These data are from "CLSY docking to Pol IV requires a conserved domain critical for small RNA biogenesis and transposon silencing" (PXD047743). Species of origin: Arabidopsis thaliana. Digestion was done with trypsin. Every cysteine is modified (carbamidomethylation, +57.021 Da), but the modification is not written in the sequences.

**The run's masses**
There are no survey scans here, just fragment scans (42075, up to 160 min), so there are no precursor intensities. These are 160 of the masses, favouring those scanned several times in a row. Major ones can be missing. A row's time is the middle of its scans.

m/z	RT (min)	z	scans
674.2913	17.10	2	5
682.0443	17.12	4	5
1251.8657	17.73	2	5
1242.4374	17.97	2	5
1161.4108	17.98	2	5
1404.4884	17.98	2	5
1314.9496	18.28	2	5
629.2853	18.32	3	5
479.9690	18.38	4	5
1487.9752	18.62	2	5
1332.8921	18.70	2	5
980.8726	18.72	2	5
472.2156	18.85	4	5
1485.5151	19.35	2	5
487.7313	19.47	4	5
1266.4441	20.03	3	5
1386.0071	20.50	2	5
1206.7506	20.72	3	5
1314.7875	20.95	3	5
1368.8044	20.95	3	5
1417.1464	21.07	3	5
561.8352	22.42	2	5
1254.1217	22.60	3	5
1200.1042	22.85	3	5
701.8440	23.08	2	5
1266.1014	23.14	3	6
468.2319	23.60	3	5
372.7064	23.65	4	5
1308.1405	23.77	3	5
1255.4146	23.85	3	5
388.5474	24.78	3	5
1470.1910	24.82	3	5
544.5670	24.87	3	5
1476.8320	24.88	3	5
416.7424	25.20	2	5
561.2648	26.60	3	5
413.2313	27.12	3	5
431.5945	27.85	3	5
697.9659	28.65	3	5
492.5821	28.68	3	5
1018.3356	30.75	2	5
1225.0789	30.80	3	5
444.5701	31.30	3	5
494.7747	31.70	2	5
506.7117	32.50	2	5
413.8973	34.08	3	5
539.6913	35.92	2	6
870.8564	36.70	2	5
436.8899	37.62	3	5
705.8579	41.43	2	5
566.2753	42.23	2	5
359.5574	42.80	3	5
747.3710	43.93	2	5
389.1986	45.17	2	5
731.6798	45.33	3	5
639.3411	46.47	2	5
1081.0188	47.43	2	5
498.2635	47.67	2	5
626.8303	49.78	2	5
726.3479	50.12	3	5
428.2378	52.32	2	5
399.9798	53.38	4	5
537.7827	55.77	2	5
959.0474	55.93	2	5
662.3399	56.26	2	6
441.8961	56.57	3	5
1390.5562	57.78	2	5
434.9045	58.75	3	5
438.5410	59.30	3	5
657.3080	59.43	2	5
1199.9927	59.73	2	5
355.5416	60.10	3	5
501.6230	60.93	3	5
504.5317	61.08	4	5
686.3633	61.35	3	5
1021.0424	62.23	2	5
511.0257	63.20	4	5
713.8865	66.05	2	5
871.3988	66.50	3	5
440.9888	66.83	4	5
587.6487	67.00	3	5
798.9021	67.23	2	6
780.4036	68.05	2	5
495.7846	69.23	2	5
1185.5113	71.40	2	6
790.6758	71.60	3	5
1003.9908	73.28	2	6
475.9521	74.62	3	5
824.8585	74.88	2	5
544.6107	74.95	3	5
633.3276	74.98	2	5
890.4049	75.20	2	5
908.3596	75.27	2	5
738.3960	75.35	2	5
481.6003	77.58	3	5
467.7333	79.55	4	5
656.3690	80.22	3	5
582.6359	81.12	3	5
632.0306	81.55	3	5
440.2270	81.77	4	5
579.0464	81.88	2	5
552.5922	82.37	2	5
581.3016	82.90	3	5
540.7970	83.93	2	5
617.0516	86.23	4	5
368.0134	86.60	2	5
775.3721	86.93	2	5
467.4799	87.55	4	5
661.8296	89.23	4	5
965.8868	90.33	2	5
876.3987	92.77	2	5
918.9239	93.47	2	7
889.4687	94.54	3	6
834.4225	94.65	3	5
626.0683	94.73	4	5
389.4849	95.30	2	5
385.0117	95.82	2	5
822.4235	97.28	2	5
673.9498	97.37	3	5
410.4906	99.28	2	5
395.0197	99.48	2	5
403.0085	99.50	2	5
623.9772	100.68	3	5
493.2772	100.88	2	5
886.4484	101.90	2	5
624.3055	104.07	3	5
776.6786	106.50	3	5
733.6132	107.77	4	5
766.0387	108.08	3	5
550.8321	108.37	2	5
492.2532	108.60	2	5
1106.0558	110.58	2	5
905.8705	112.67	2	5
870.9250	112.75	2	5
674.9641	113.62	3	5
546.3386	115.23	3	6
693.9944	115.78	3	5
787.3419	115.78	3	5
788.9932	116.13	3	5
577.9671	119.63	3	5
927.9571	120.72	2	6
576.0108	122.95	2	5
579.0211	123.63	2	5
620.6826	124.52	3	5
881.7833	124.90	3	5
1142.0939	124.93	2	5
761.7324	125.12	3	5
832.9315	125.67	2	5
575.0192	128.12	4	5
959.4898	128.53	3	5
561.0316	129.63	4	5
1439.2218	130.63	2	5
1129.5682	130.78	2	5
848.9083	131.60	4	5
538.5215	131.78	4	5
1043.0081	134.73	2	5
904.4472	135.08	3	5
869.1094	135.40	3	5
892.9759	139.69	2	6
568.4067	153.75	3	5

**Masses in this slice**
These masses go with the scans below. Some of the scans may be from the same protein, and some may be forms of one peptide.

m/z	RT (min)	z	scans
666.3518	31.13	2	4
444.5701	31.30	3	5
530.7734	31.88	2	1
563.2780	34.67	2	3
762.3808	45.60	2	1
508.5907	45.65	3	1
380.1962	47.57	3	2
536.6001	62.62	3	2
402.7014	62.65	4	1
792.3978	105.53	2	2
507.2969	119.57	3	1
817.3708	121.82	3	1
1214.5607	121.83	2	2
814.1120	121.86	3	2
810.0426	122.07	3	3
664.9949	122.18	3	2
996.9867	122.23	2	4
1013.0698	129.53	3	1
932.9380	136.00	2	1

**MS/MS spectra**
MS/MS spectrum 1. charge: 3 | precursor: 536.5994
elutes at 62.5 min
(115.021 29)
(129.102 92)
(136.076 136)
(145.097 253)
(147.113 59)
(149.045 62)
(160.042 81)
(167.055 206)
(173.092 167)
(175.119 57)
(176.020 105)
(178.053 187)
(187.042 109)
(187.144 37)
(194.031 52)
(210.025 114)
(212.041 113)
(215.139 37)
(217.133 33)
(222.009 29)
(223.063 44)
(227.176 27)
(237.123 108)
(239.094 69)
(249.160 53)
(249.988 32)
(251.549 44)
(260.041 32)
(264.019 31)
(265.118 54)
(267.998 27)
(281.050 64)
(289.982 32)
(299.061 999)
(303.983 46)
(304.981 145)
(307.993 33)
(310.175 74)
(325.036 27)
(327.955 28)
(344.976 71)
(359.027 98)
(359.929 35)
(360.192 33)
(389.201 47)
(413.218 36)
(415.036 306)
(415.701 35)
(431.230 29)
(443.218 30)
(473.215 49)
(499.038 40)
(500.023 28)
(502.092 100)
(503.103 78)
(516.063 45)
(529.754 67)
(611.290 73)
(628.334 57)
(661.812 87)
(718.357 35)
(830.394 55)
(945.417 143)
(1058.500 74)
Putative IDs:
* TALTYIDSDGKMHR: 0.99
Protein: ATPase 11, plasma membrane-type (AHA11, Q9LV11)
Peak assignments:
m/z 136.076: imm Y
m/z 145.097: a2+
m/z 173.092: b2+
m/z 175.119: y1+
m/z 415.701: y7++
m/z 443.218: y3+
m/z 473.215: y8++
m/z 529.754: y9++
m/z 611.290: y10++
m/z 628.334: y5+
m/z 661.812: y11++
m/z 718.357: y12++
m/z 830.394: y7+
m/z 945.417: y8+
m/z 1058.500: y9+

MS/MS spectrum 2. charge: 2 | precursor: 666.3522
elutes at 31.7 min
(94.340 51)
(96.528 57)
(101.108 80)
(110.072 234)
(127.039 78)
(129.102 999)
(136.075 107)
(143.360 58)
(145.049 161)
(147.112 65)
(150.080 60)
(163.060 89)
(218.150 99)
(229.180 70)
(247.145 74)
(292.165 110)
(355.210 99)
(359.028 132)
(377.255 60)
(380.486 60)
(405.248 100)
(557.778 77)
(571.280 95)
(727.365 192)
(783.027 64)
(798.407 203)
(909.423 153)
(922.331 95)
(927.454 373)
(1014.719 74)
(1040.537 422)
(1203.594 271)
Putative IDs:
* KYIEAGVSEHAK: 0.99
Protein: Pyrophosphate-energized vacuolar membrane proton pump 1 (AVP1, P31414)
Peak assignments:
m/z 101.108: a1+
m/z 110.072: imm H
m/z 129.102: y1-H2O+
m/z 136.075: imm Y
m/z 147.112: y1+
m/z 218.150: y2+
m/z 292.165: b2+
m/z 355.210: y3+
m/z 377.255: a3+
m/z 405.248: b3+
m/z 557.778: b10++
m/z 571.280: y5+
m/z 727.365: y7+
m/z 798.407: y8+
m/z 927.454: y9+
m/z 1040.537: y10+
m/z 1203.594: y11+

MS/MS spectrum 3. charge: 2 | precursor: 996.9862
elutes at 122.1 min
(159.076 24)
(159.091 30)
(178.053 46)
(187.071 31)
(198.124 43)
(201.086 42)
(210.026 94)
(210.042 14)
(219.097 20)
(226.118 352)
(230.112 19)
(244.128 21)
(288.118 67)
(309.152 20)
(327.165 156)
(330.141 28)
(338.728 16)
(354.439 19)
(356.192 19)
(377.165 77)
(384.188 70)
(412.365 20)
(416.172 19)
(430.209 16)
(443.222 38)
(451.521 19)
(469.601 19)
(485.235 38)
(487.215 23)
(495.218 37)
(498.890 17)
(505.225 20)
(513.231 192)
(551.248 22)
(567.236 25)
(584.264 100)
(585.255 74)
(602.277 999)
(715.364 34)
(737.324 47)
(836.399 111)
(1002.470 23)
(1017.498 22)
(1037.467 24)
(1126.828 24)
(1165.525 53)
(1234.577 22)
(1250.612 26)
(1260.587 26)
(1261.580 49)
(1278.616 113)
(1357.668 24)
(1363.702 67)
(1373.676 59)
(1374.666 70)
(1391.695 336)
Putative IDs:
* KDYGSWVSNQLIPQTGEA: 0.99
Protein: Cytochrome c oxidase subunit 2 (COX2, P93285)
Peak assignments:
m/z 159.076: int TG
m/z 159.091: imm W
m/z 187.071: int GE
m/z 201.086: y2-H2O+
m/z 219.097: y2+
m/z 226.118: b2-H2O+
m/z 230.112: int QT
m/z 244.128: b2+
m/z 288.118: int TGE
m/z 327.165: int PQT
m/z 330.141: int SNQ
m/z 356.192: int NQL
m/z 377.165: y4+
m/z 384.188: int PQTG
m/z 430.209: int GSWV
m/z 443.222: int SNQL
m/z 487.215: y5-H2O+
m/z 505.225: y5+
m/z 513.231: int PQTGE
m/z 551.248: b5+
m/z 584.264: y6-H2O+
m/z 585.255: y6-NH3+
m/z 602.277: y6+
m/z 715.364: y7+
m/z 737.324: b6+
m/z 836.399: b7+
m/z 1037.467: b9+
m/z 1165.525: b10+
m/z 1250.612: a11+
m/z 1261.580: b11-NH3+
m/z 1278.616: b11+
m/z 1363.702: a12+
m/z 1373.676: b12-H2O+
m/z 1374.666: b12-NH3+
m/z 1391.695: b12+

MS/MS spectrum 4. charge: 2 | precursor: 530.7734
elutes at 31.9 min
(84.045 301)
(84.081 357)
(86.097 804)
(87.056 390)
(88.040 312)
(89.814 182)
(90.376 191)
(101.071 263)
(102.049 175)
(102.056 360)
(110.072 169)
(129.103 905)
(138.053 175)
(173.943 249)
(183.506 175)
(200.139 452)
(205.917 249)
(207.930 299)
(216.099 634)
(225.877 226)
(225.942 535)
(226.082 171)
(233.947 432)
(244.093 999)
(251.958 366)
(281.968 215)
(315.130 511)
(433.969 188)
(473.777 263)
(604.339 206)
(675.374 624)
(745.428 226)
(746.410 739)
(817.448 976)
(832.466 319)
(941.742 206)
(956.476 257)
Putative IDs:
* NEAAATTLNR: 0.90
Protein: G patch domain-containing protein TGH (TGH, Q8GXN9)
Peak assignments:
m/z 84.045: imm E-H2O
m/z 86.097: imm L/I
m/z 87.056: a1+
m/z 102.056: imm E
m/z 216.099: a2+
m/z 226.082: b2-H2O+
m/z 244.093: b2+
m/z 315.130: b3+
m/z 604.339: y5+
m/z 675.374: y6+
m/z 746.410: y7+
m/z 817.448: y8+

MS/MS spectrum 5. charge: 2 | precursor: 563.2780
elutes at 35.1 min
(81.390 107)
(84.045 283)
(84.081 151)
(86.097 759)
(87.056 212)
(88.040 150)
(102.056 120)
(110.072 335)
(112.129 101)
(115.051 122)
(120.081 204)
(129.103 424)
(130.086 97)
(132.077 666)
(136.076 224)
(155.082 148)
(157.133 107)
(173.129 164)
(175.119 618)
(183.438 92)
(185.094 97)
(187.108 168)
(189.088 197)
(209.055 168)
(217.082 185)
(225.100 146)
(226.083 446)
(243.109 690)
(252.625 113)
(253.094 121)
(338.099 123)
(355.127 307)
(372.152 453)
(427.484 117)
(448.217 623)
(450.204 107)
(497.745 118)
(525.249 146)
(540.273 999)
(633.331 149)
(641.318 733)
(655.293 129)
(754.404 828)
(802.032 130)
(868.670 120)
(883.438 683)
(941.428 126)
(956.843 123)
Putative IDs:
* NQEITPHMR: 0.99
Protein: NAD(P)H-quinone oxidoreductase subunit 2 B, chloroplastic (ndhB2, P0CC33)
Peak assignments:
m/z 84.045: imm E-H2O
m/z 86.097: imm L/I
m/z 87.056: a1+
m/z 102.056: imm E
m/z 110.072: imm H
m/z 175.119: y1+
m/z 225.100: b2-H2O+
m/z 226.083: b2-NH3+
m/z 243.109: b2+
m/z 355.127: b3-NH3+
m/z 372.152: b3+
m/z 497.745: y8-NH3++
m/z 540.273: y4+
m/z 641.318: y5+
m/z 754.404: y6+
m/z 883.438: y7+

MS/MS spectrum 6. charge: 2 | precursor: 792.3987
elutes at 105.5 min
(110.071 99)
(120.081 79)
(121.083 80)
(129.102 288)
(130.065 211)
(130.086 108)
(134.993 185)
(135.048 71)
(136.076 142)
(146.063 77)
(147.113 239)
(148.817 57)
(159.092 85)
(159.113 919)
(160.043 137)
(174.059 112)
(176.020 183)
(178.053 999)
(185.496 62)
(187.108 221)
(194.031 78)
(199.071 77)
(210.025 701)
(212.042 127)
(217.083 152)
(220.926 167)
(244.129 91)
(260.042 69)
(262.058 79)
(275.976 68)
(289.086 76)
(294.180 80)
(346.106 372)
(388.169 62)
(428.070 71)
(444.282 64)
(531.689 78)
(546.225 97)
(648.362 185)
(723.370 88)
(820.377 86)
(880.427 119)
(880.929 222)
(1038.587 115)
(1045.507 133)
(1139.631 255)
Putative IDs:
* [Acetyl]-MDGVTYQRFPTVK: 0.99
Protein: DNA-directed RNA polymerases IV and V subunit 3B (NRPD3B, Q39212)
Peak assignments:
m/z 120.081: imm F
m/z 129.102: y1-H2O+
m/z 130.086: y1-NH3+
m/z 136.076: imm Y
m/z 146.063: a1+
m/z 147.113: y1+
m/z 174.059: b1+
m/z 289.086: b2+
m/z 346.106: b3+
m/z 444.282: y4+
m/z 546.225: b5+
m/z 648.362: y11++
m/z 1139.631: y9+

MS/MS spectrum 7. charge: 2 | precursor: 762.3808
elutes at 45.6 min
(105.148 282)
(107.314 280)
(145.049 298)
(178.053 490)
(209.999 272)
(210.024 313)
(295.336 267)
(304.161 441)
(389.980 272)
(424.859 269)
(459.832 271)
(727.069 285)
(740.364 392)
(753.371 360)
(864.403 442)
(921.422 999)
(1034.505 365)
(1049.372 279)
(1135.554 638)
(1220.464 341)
Putative IDs:
* TSSLTLGSEEEKSR: 0.90
Protein: G patch domain-containing protein TGH (TGH, Q8GXN9)
Peak assignments:
m/z 753.371: p-H2O++
m/z 864.403: y7+
m/z 921.422: y8+
m/z 1034.505: y9+
m/z 1135.554: y10+

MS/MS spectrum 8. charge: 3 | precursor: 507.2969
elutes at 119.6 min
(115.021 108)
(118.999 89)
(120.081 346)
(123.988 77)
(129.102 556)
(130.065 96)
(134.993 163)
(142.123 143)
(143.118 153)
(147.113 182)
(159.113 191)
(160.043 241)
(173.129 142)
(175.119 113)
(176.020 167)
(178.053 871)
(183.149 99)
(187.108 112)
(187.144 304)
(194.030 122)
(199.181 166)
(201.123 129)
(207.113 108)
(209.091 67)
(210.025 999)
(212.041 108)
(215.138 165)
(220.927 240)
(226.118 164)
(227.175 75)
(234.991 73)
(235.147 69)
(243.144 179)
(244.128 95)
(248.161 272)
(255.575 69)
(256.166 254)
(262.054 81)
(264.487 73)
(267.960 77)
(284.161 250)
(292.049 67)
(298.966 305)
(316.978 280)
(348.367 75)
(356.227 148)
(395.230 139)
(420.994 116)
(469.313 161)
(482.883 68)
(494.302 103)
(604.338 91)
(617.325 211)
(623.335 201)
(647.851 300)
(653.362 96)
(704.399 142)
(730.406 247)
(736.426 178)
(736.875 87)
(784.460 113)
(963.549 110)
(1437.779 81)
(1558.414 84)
Putative IDs:
* LTVDKNLIEVFTK: 0.99
Protein: ATPase 11, plasma membrane-type (AHA11, Q9LV11)
Peak assignments:
m/z 120.081: imm F
m/z 129.102: y1-H2O+
m/z 147.113: y1+
m/z 187.144: a2+
m/z 215.138: b2+
m/z 248.161: y2+
m/z 395.230: y3+
m/z 494.302: y4+
m/z 623.335: y5+
m/z 653.362: y11++
m/z 736.426: y6+
m/z 784.460: b7+
m/z 963.549: y8+

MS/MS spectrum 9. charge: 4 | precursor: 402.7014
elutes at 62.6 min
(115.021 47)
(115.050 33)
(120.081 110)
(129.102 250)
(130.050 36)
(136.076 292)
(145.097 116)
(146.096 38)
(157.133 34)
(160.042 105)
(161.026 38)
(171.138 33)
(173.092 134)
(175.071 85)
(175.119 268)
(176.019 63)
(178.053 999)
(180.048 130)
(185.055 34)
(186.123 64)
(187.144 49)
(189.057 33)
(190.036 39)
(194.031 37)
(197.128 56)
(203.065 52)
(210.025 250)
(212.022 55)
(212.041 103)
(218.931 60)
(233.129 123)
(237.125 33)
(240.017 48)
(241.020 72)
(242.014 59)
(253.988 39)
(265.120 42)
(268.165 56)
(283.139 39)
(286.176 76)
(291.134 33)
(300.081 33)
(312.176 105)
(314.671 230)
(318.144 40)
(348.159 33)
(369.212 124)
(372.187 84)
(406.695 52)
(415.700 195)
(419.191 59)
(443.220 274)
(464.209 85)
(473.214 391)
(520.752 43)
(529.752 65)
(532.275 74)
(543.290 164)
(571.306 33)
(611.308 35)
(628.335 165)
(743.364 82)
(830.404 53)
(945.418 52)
The same neutral mass as scan 1, in a different charge state and at about the same time. Recurring here: that scan's y1+, y3+, y5+, y7+, y7++, y8+, y8++ and y9++.
Putative IDs:
* TALTYIDSDGKMHR: 0.99
Protein: ATPase 11, plasma membrane-type (AHA11, Q9LV11)
Peak assignments:
m/z 136.076: imm Y
m/z 145.097: a2+
m/z 173.092: b2+
m/z 175.071: int DS-CO
m/z 175.119: y1+
m/z 185.055: int DS-H2O
m/z 186.123: int GK
m/z 203.065: int DS
m/z 237.125: int TY-CO
m/z 265.120: int TY
m/z 268.165: b3-H2O+
m/z 286.176: b3+
m/z 312.176: y2+
m/z 314.671: y5++
m/z 369.212: b4-H2O+
m/z 372.187: y6++
m/z 406.695: y7-H2O++
m/z 415.700: y7++
m/z 443.220: y3+
m/z 464.209: y8-H2O++
m/z 473.214: y8++
m/z 520.752: y9-H2O++
m/z 529.752: y9++
m/z 532.275: b5-H2O+
m/z 571.306: y4+
m/z 611.308: y5-NH3+
m/z 628.335: y5+
m/z 743.364: y6+
m/z 830.404: y7+
m/z 945.418: y8+

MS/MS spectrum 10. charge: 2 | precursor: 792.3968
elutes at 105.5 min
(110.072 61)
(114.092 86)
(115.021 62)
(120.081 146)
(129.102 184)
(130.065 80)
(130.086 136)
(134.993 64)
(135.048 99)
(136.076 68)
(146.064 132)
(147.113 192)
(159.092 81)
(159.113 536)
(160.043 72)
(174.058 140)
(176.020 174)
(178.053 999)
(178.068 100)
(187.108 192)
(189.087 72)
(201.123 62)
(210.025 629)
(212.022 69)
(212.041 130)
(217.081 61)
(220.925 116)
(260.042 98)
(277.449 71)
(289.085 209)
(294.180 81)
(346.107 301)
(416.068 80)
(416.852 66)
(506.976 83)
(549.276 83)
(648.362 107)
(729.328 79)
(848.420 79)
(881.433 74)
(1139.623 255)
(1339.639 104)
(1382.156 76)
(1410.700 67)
The same precursor as scan 6 and at about the same time. The peaks in common include that scan's b1+, b2+, b3+, y1+, y9+ and y11++.
Putative IDs:
* [Acetyl]-MDGVTYQRFPTVK: 0.90
Protein: DNA-directed RNA polymerases IV and V subunit 3B (NRPD3B, Q39212)
Peak assignments:
m/z 120.081: imm F
m/z 129.102: y1-H2O+
m/z 130.086: y1-NH3+
m/z 136.076: imm Y
m/z 146.064: a1+
m/z 147.113: y1+
m/z 174.058: b1+
m/z 289.085: b2+
m/z 346.107: b3+
m/z 549.276: int TYQR
m/z 648.362: y11++
m/z 1139.623: y9+

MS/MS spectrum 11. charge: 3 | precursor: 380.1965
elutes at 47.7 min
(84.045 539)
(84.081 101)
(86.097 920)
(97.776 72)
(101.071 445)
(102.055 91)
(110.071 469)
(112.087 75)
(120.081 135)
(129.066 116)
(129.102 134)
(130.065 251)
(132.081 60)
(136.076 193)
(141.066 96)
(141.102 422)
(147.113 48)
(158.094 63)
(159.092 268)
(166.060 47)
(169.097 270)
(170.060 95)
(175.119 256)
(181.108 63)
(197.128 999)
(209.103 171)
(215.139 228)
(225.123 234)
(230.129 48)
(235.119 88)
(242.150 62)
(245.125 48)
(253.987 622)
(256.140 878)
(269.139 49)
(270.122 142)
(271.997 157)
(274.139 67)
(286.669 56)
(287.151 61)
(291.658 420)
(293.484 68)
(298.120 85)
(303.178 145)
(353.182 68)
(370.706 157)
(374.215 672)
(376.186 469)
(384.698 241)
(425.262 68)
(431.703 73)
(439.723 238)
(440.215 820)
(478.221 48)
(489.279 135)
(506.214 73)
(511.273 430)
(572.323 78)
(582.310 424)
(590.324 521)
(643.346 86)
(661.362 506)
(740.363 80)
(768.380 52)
Putative IDs:
* ELQWAHAQR: 0.99
Protein: ATPase 11, plasma membrane-type (AHA11, Q9LV11) (or a close relative)
Peak assignments:
m/z 84.045: imm E-H2O
m/z 86.097: imm L/I
m/z 101.071: imm Q
m/z 102.055: a1+
m/z 110.071: imm H
m/z 112.087: imm R-NH3
m/z 158.094: y1-NH3+
m/z 159.092: imm W
m/z 175.119: y1+
m/z 181.108: int AH-CO
m/z 209.103: int AH
m/z 215.139: a2+
m/z 225.123: b2-H2O+
m/z 242.150: int LQ
m/z 256.140: y4++
m/z 291.658: y5++
m/z 303.178: y2+
m/z 353.182: b3-H2O+
m/z 374.215: y3+
m/z 376.186: y6-NH3++
m/z 384.698: y6++
m/z 440.215: y7-NH3++
m/z 511.273: y4+
m/z 582.310: y5+

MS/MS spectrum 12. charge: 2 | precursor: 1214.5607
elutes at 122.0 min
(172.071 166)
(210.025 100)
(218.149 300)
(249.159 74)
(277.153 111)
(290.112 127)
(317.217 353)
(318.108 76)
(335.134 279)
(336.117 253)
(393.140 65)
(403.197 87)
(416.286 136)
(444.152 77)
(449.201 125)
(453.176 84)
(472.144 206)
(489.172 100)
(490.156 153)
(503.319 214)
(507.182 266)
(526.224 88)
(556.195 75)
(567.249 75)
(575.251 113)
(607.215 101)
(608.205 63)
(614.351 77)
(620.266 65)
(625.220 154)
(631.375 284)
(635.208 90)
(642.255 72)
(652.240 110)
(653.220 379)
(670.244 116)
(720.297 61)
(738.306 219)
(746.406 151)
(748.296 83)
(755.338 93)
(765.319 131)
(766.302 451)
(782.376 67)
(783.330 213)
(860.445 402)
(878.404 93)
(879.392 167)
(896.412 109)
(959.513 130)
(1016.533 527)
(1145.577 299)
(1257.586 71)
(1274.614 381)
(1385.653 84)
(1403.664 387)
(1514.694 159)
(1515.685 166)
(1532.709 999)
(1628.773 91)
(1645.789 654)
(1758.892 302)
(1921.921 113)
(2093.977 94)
Putative IDs:
* NGYGDYLIEEEEGVNDQSVVAK: 0.99
Protein: Pyrophosphate-energized vacuolar membrane proton pump 1 (AVP1, P31414)
Peak assignments:
m/z 172.071: b2+
m/z 218.149: y2+
m/z 249.159: int YL-CO
m/z 277.153: int YL
m/z 317.217: y3+
m/z 318.108: b3-NH3+
m/z 335.134: b3+
m/z 336.117: int YGD
m/z 393.140: int GYGD
m/z 416.286: y4+
m/z 449.201: int GDYL
m/z 489.172: b5-H2O+
m/z 490.156: b5-NH3+
m/z 503.319: y5+
m/z 507.182: b5+
m/z 614.351: y6-NH3+
m/z 631.375: y6+
m/z 642.255: a6+
m/z 652.240: b6-H2O+
m/z 653.220: b6-NH3+
m/z 670.244: b6+
m/z 746.406: y7+
m/z 755.338: a7+
m/z 765.319: b7-H2O+
m/z 766.302: b7-NH3+
m/z 783.330: b7+
m/z 860.445: y8+
m/z 878.404: b8-H2O+
m/z 879.392: b8-NH3+
m/z 896.412: b8+
m/z 959.513: y9+
m/z 1016.533: y10+
m/z 1145.577: y11+
m/z 1257.586: y12-NH3+
m/z 1274.614: y12+
m/z 1385.653: y13-H2O+
m/z 1403.664: y13+
m/z 1514.694: y14-H2O+
m/z 1515.685: y14-NH3+
m/z 1532.709: y14+
m/z 1628.773: y15-NH3+
m/z 1645.789: y15+
m/z 1921.921: y17+
m/z 2093.977: y19+

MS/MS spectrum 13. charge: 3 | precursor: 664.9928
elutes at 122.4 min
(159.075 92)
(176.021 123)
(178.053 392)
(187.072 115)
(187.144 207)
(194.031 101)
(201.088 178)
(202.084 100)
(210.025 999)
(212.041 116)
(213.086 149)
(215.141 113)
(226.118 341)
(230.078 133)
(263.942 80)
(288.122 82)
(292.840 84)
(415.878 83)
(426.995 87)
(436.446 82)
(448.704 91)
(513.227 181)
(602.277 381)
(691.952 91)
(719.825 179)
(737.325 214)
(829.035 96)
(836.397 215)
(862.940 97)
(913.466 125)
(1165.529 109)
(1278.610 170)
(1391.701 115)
Same neutral mass as scan 3, at another charge and at about the same time. The peaks in common include scan 3's b6+, b7+, b10+, b11+, b12+ and y6+.
Putative IDs:
* KDYGSWVSNQLIPQTGEA: 0.90
Protein: Cytochrome c oxidase subunit 2 (COX2, P93285)
Peak assignments:
m/z 201.088: y2-H2O+
m/z 226.118: b2-H2O+
m/z 513.227: int PQTGE
m/z 602.277: y6+
m/z 737.325: b6+
m/z 836.397: b7+
m/z 1165.529: b10+
m/z 1278.610: b11+
m/z 1391.701: b12+

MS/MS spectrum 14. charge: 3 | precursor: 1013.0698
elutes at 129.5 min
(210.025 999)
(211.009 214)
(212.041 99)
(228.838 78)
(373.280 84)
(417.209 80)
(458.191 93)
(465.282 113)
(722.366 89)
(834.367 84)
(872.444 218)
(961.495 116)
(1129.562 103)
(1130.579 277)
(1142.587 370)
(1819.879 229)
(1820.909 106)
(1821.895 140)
Putative IDs: no peptide assigned

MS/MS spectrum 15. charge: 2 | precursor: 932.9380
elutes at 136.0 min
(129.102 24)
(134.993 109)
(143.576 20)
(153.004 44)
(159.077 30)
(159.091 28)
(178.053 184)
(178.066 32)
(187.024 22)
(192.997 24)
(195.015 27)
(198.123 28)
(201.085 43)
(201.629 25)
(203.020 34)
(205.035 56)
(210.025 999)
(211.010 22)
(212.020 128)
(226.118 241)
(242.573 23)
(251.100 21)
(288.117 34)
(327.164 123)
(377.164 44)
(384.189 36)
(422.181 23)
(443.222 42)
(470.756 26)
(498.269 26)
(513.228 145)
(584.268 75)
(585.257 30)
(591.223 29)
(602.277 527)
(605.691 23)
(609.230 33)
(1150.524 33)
Against scan 13, the neutral mass is about 128.10 Da lighter. Shared peaks include scan 13's y6+. Shifted by that mass: scan 13's b6+ to 609.230 (b5+ here), b11+ to 1150.524 (b10+ here).
Putative IDs:
* DYGSWVSNQLIPQTGEA: 0.90
Protein: Cytochrome c oxidase subunit 2 (COX2, P93285)
Peak assignments:
m/z 159.091: imm W
m/z 201.085: y2-H2O+
m/z 251.100: a2+
m/z 288.117: int TGE
m/z 327.164: int PQT
m/z 377.164: y4+
m/z 384.189: int PQTG
m/z 443.222: int SNQL
m/z 513.228: int PQTGE
m/z 584.268: y6-H2O+
m/z 585.257: y6-NH3+
m/z 591.223: b5-H2O+
m/z 602.277: y6+
m/z 609.230: b5+
m/z 1150.524: b10+

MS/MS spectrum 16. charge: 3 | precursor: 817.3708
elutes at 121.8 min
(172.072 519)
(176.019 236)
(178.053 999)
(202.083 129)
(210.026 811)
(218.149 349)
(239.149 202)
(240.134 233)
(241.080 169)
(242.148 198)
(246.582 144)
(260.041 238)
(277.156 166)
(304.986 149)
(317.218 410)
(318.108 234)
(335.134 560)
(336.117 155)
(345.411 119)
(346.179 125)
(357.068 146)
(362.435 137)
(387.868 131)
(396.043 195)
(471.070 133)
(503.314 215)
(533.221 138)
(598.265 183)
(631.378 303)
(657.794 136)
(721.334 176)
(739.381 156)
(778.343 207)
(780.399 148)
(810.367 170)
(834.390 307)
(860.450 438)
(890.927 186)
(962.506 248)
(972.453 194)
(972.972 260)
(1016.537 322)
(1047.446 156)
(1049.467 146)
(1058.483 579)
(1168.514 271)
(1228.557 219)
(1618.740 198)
Against scan 12, this peptide measures about 21.98 Da heavier. The peaks in common include scan 12's b2+, b3+, y2+, y3+, y5+, y6+, y8+ and y10+.
Putative IDs:
* NGYGDYLIEEEEGVNDQSVVAK + a sodium ion in place of a proton (+21.982 Da) (site open): 0.90
Protein: Pyrophosphate-energized vacuolar membrane proton pump 1 (AVP1, P31414)
Peak assignments:
m/z 172.072: b2+
m/z 218.149: y2+
m/z 277.156: int YL
m/z 317.218: y3+
m/z 318.108: b3-NH3+
m/z 335.134: b3+
m/z 336.117: int YGD
m/z 503.314: y5+
m/z 631.378: y6+
m/z 834.390: y15++
m/z 860.450: y8+
m/z 890.927: y16++
m/z 972.453: y17++
m/z 1016.537: y10+
m/z 1047.446: b9+
m/z 1049.467: y19-H2O++
m/z 1058.483: y19++
m/z 1168.514: y21++

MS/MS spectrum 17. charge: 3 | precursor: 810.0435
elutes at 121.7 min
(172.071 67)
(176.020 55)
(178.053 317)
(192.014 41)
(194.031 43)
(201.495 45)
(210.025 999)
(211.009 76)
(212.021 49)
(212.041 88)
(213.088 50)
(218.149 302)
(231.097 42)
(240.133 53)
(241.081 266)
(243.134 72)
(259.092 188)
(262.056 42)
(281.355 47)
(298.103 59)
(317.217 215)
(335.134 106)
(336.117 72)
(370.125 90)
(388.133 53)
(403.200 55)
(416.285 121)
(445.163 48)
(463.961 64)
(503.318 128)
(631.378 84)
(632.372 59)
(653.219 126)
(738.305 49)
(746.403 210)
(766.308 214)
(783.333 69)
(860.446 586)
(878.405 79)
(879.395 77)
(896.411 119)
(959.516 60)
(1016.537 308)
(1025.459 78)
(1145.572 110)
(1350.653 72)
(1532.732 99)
The same neutral mass as scan 12, in a different charge state and at about the same time. Recurring here: scan 12's y4+, y5+, y6+, y7+, y8+, y9+, y10+ and y11+.
Putative IDs:
* NGYGDYLIEEEEGVNDQSVVAK: 0.99
Protein: Pyrophosphate-energized vacuolar membrane proton pump 1 (AVP1, P31414)
Peak assignments:
m/z 172.071: b2+
m/z 218.149: y2+
m/z 231.097: int EE-CO
m/z 241.081: int EE-H2O
m/z 243.134: int IE
m/z 259.092: int EE
m/z 317.217: y3+
m/z 335.134: b3+
m/z 336.117: int YGD
m/z 370.125: int EEE-H2O
m/z 388.133: int EEE
m/z 416.285: y4+
m/z 503.318: y5+
m/z 631.378: y6+
m/z 653.219: b6-NH3+
m/z 746.403: y7+
m/z 766.308: b7-NH3+
m/z 783.333: b7+
m/z 860.446: y8+
m/z 878.405: b8-H2O+
m/z 879.395: b8-NH3+
m/z 896.411: b8+
m/z 959.516: y9+
m/z 1016.537: y10+
m/z 1025.459: b9+
m/z 1145.572: y11+

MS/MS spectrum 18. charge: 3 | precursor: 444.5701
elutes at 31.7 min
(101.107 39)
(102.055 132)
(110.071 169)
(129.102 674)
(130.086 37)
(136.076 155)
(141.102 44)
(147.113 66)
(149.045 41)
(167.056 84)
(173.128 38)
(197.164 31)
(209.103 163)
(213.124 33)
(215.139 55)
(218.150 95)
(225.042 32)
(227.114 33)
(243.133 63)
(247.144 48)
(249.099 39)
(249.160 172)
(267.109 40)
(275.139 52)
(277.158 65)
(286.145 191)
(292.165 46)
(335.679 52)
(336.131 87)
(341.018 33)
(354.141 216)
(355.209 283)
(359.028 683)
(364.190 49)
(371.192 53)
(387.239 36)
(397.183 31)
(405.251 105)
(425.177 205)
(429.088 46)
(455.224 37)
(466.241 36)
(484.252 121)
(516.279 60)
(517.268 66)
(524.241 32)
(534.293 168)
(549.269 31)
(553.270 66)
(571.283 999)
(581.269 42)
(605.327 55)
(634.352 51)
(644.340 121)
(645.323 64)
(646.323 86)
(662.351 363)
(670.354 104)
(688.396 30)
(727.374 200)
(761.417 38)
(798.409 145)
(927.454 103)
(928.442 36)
The same neutral mass as scan 2, at another charge and at about the same time. Recurring here: scan 2's b3+, y1+, y2+, y3+, y5+, y7+, y8+ and y9+.
Putative IDs:
* KYIEAGVSEHAK: 0.99
Protein: Pyrophosphate-energized vacuolar membrane proton pump 1 (AVP1, P31414)
Peak assignments:
m/z 101.107: a1+
m/z 102.055: imm E
m/z 110.071: imm H
m/z 129.102: y1-H2O+
m/z 130.086: y1-NH3+
m/z 136.076: imm Y
m/z 147.113: y1+
m/z 209.103: int HA
m/z 215.139: int IE-CO
m/z 218.150: y2+
m/z 243.133: int IE
m/z 249.099: int EH-H2O
m/z 267.109: int EH
m/z 275.139: b2-NH3+
m/z 286.145: y5++
m/z 292.165: b2+
m/z 335.679: y6++
m/z 336.131: int SEH-H2O
m/z 354.141: int SEH
m/z 355.209: y3+
m/z 364.190: y7++
m/z 371.192: int IEAG
m/z 387.239: b3-H2O+
m/z 405.251: b3+
m/z 425.177: int SEHA
m/z 455.224: y9-H2O++
m/z 466.241: y4-H2O+
m/z 484.252: y4+
m/z 516.279: b4-H2O+
m/z 517.268: b4-NH3+
m/z 534.293: b4+
m/z 549.269: b10-NH3++
m/z 553.270: y5-H2O+
m/z 571.283: y5+
m/z 605.327: b5+
m/z 634.352: a6+
m/z 644.340: b6-H2O+
m/z 645.323: b6-NH3+
m/z 662.351: b6+
m/z 670.354: y6+
m/z 727.374: y7+
m/z 761.417: b7+
m/z 798.409: y8+
m/z 927.454: y9+

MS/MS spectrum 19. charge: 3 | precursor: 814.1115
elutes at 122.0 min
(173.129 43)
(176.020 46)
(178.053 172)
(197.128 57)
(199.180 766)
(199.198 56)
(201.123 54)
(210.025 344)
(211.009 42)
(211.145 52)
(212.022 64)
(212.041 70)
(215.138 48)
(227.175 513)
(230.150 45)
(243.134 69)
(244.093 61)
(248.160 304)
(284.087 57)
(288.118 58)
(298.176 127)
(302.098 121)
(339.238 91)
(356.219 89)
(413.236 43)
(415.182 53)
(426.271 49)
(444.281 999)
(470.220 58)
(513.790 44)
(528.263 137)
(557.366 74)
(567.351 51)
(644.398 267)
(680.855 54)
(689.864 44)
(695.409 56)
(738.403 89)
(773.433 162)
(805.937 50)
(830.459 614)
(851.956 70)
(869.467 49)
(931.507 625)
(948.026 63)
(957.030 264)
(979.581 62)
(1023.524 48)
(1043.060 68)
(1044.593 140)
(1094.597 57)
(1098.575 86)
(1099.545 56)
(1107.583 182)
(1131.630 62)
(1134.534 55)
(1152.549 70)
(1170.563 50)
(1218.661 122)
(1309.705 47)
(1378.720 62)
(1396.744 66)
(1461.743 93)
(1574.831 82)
Putative IDs:
* LLEGDPLKIDQSSLTGESLPVTK: 0.99
Protein: ATPase 11, plasma membrane-type (AHA11, Q9LV11)
Peak assignments:
m/z 173.129: int SL-CO
m/z 197.128: int PV
m/z 199.180: a2+
m/z 201.123: int SL
m/z 211.145: int PL
m/z 215.138: int LT
m/z 227.175: b2+
m/z 230.150: y2-H2O+
m/z 243.134: int LE
m/z 244.093: int DQ
m/z 248.160: y2+
m/z 284.087: int EGD-H2O
m/z 288.118: int TGE
m/z 298.176: int SLP
m/z 302.098: int EGD
m/z 339.238: int PLK
m/z 356.219: b3+
m/z 413.236: b4+
m/z 415.182: int LEGD
m/z 426.271: y4-H2O+
m/z 444.281: y4+
m/z 513.790: y10-H2O++
m/z 528.263: b5+
m/z 557.366: y5+
m/z 567.351: int PLKID
m/z 644.398: y6+
m/z 689.864: b13-H2O++
m/z 695.409: int PLKIDQ
m/z 738.403: b7+
m/z 773.433: y7+
m/z 805.937: b15++
m/z 830.459: y8+
m/z 851.956: y16++
m/z 931.507: y9+
m/z 948.026: y18-H2O++
m/z 957.030: y18++
m/z 979.581: b9+
m/z 1043.060: y20++
m/z 1044.593: y10+
m/z 1094.597: b10+
m/z 1098.575: y21-H2O++
m/z 1107.583: y21++
m/z 1131.630: y11+
m/z 1218.661: y12+
m/z 1309.705: b12+
m/z 1378.720: b13-H2O+
m/z 1396.744: b13+
m/z 1461.743: y14+
m/z 1574.831: y15+

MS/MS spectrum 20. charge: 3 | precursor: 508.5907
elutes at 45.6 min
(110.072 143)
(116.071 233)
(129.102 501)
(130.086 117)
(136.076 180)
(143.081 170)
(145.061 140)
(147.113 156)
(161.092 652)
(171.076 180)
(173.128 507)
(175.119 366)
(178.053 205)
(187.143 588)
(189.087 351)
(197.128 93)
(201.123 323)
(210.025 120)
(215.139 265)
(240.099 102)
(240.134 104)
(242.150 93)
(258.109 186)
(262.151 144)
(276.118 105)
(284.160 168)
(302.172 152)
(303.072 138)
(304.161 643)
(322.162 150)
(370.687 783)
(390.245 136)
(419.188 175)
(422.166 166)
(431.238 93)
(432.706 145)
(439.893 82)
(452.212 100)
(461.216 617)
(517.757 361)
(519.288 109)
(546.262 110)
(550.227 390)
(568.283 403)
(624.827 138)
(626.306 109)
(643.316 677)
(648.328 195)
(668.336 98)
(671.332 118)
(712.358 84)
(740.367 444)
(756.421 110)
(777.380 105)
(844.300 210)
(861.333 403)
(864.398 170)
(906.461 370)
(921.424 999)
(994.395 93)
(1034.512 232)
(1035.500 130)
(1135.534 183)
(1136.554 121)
The same neutral mass as scan 7, in a different charge state and at about the same time. Recurring here: that scan's y7+, y8+ and y9+.
Putative IDs:
* TSSLTLGSEEEKSR: 0.99
Protein: G patch domain-containing protein TGH (TGH, Q8GXN9)
Peak assignments:
m/z 161.092: a2+
m/z 171.076: b2-H2O+
m/z 175.119: y1+
m/z 189.087: b2+
m/z 258.109: b3-H2O+
m/z 262.151: y2+
m/z 276.118: b3+
m/z 284.160: int SLT-H2O
m/z 302.172: int SLT
m/z 390.245: y3+
m/z 432.706: y7++
m/z 452.212: y8-H2O++
m/z 461.216: y8++
m/z 517.757: y9++
m/z 519.288: y4+
m/z 568.283: y10++
m/z 624.827: y11++
m/z 648.328: y5+
m/z 668.336: y12++
m/z 777.380: y6+
m/z 864.398: y7+
m/z 921.424: y8+
m/z 1034.512: y9+

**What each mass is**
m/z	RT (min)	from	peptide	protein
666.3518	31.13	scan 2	KYIEAGVSEHAK	AVP1
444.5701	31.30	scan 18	KYIEAGVSEHAK	AVP1
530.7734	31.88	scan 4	NEAAATTLNR	TGH
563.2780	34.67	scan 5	NQEITPHMR	ndhB2
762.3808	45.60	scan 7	TSSLTLGSEEEKSR	TGH
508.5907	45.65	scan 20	TSSLTLGSEEEKSR	TGH
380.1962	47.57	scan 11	ELQWAHAQR	AHA11 (or a close relative)
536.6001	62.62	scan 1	TALTYIDSDGKMHR	AHA11
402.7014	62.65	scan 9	TALTYIDSDGKMHR	AHA11
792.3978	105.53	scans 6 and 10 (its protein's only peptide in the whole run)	[Acetyl]-MDGVTYQRFPTVK	NRPD3B (rests on one peptide)
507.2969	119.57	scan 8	LTVDKNLIEVFTK	AHA11
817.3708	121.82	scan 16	NGYGDYLIEEEEGVNDQSVVAK and a sodium ion in place of a proton (+21.982 Da), position not fixed by the fragments	AVP1
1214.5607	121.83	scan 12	NGYGDYLIEEEEGVNDQSVVAK	AVP1
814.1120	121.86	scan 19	LLEGDPLKIDQSSLTGESLPVTK	AHA11
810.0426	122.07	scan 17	NGYGDYLIEEEEGVNDQSVVAK	AVP1
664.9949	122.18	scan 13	KDYGSWVSNQLIPQTGEA	COX2
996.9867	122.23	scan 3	KDYGSWVSNQLIPQTGEA	COX2
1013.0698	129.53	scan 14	unknown	-
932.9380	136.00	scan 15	DYGSWVSNQLIPQTGEA	COX2

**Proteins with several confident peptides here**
- Scans 1, 8, 9, 11 and 19: 4 peptides of ATPase 11, plasma membrane-type (AHA11, Q9LV11). These scans cover residues 172-194, 343-355, 411-424 and 880-888 of its 956 residues. 1 of the peptides could also come from a close relative.
- Scans 2, 12, 16, 17 and 18: 2 peptides of Pyrophosphate-energized vacuolar membrane proton pump 1 (AVP1, P31414). These scans cover residues 56-77 and 699-710 of its 770 residues.
- Scans 3, 13 and 15: 2 peptides of Cytochrome c oxidase subunit 2 (COX2, P93285). These scans cover residues 243-260 of its 260 residues.
- Scans 4, 7 and 20: 2 peptides of G patch domain-containing protein TGH (TGH, Q8GXN9). These scans cover residues 748-757 and 808-821 of its 930 residues.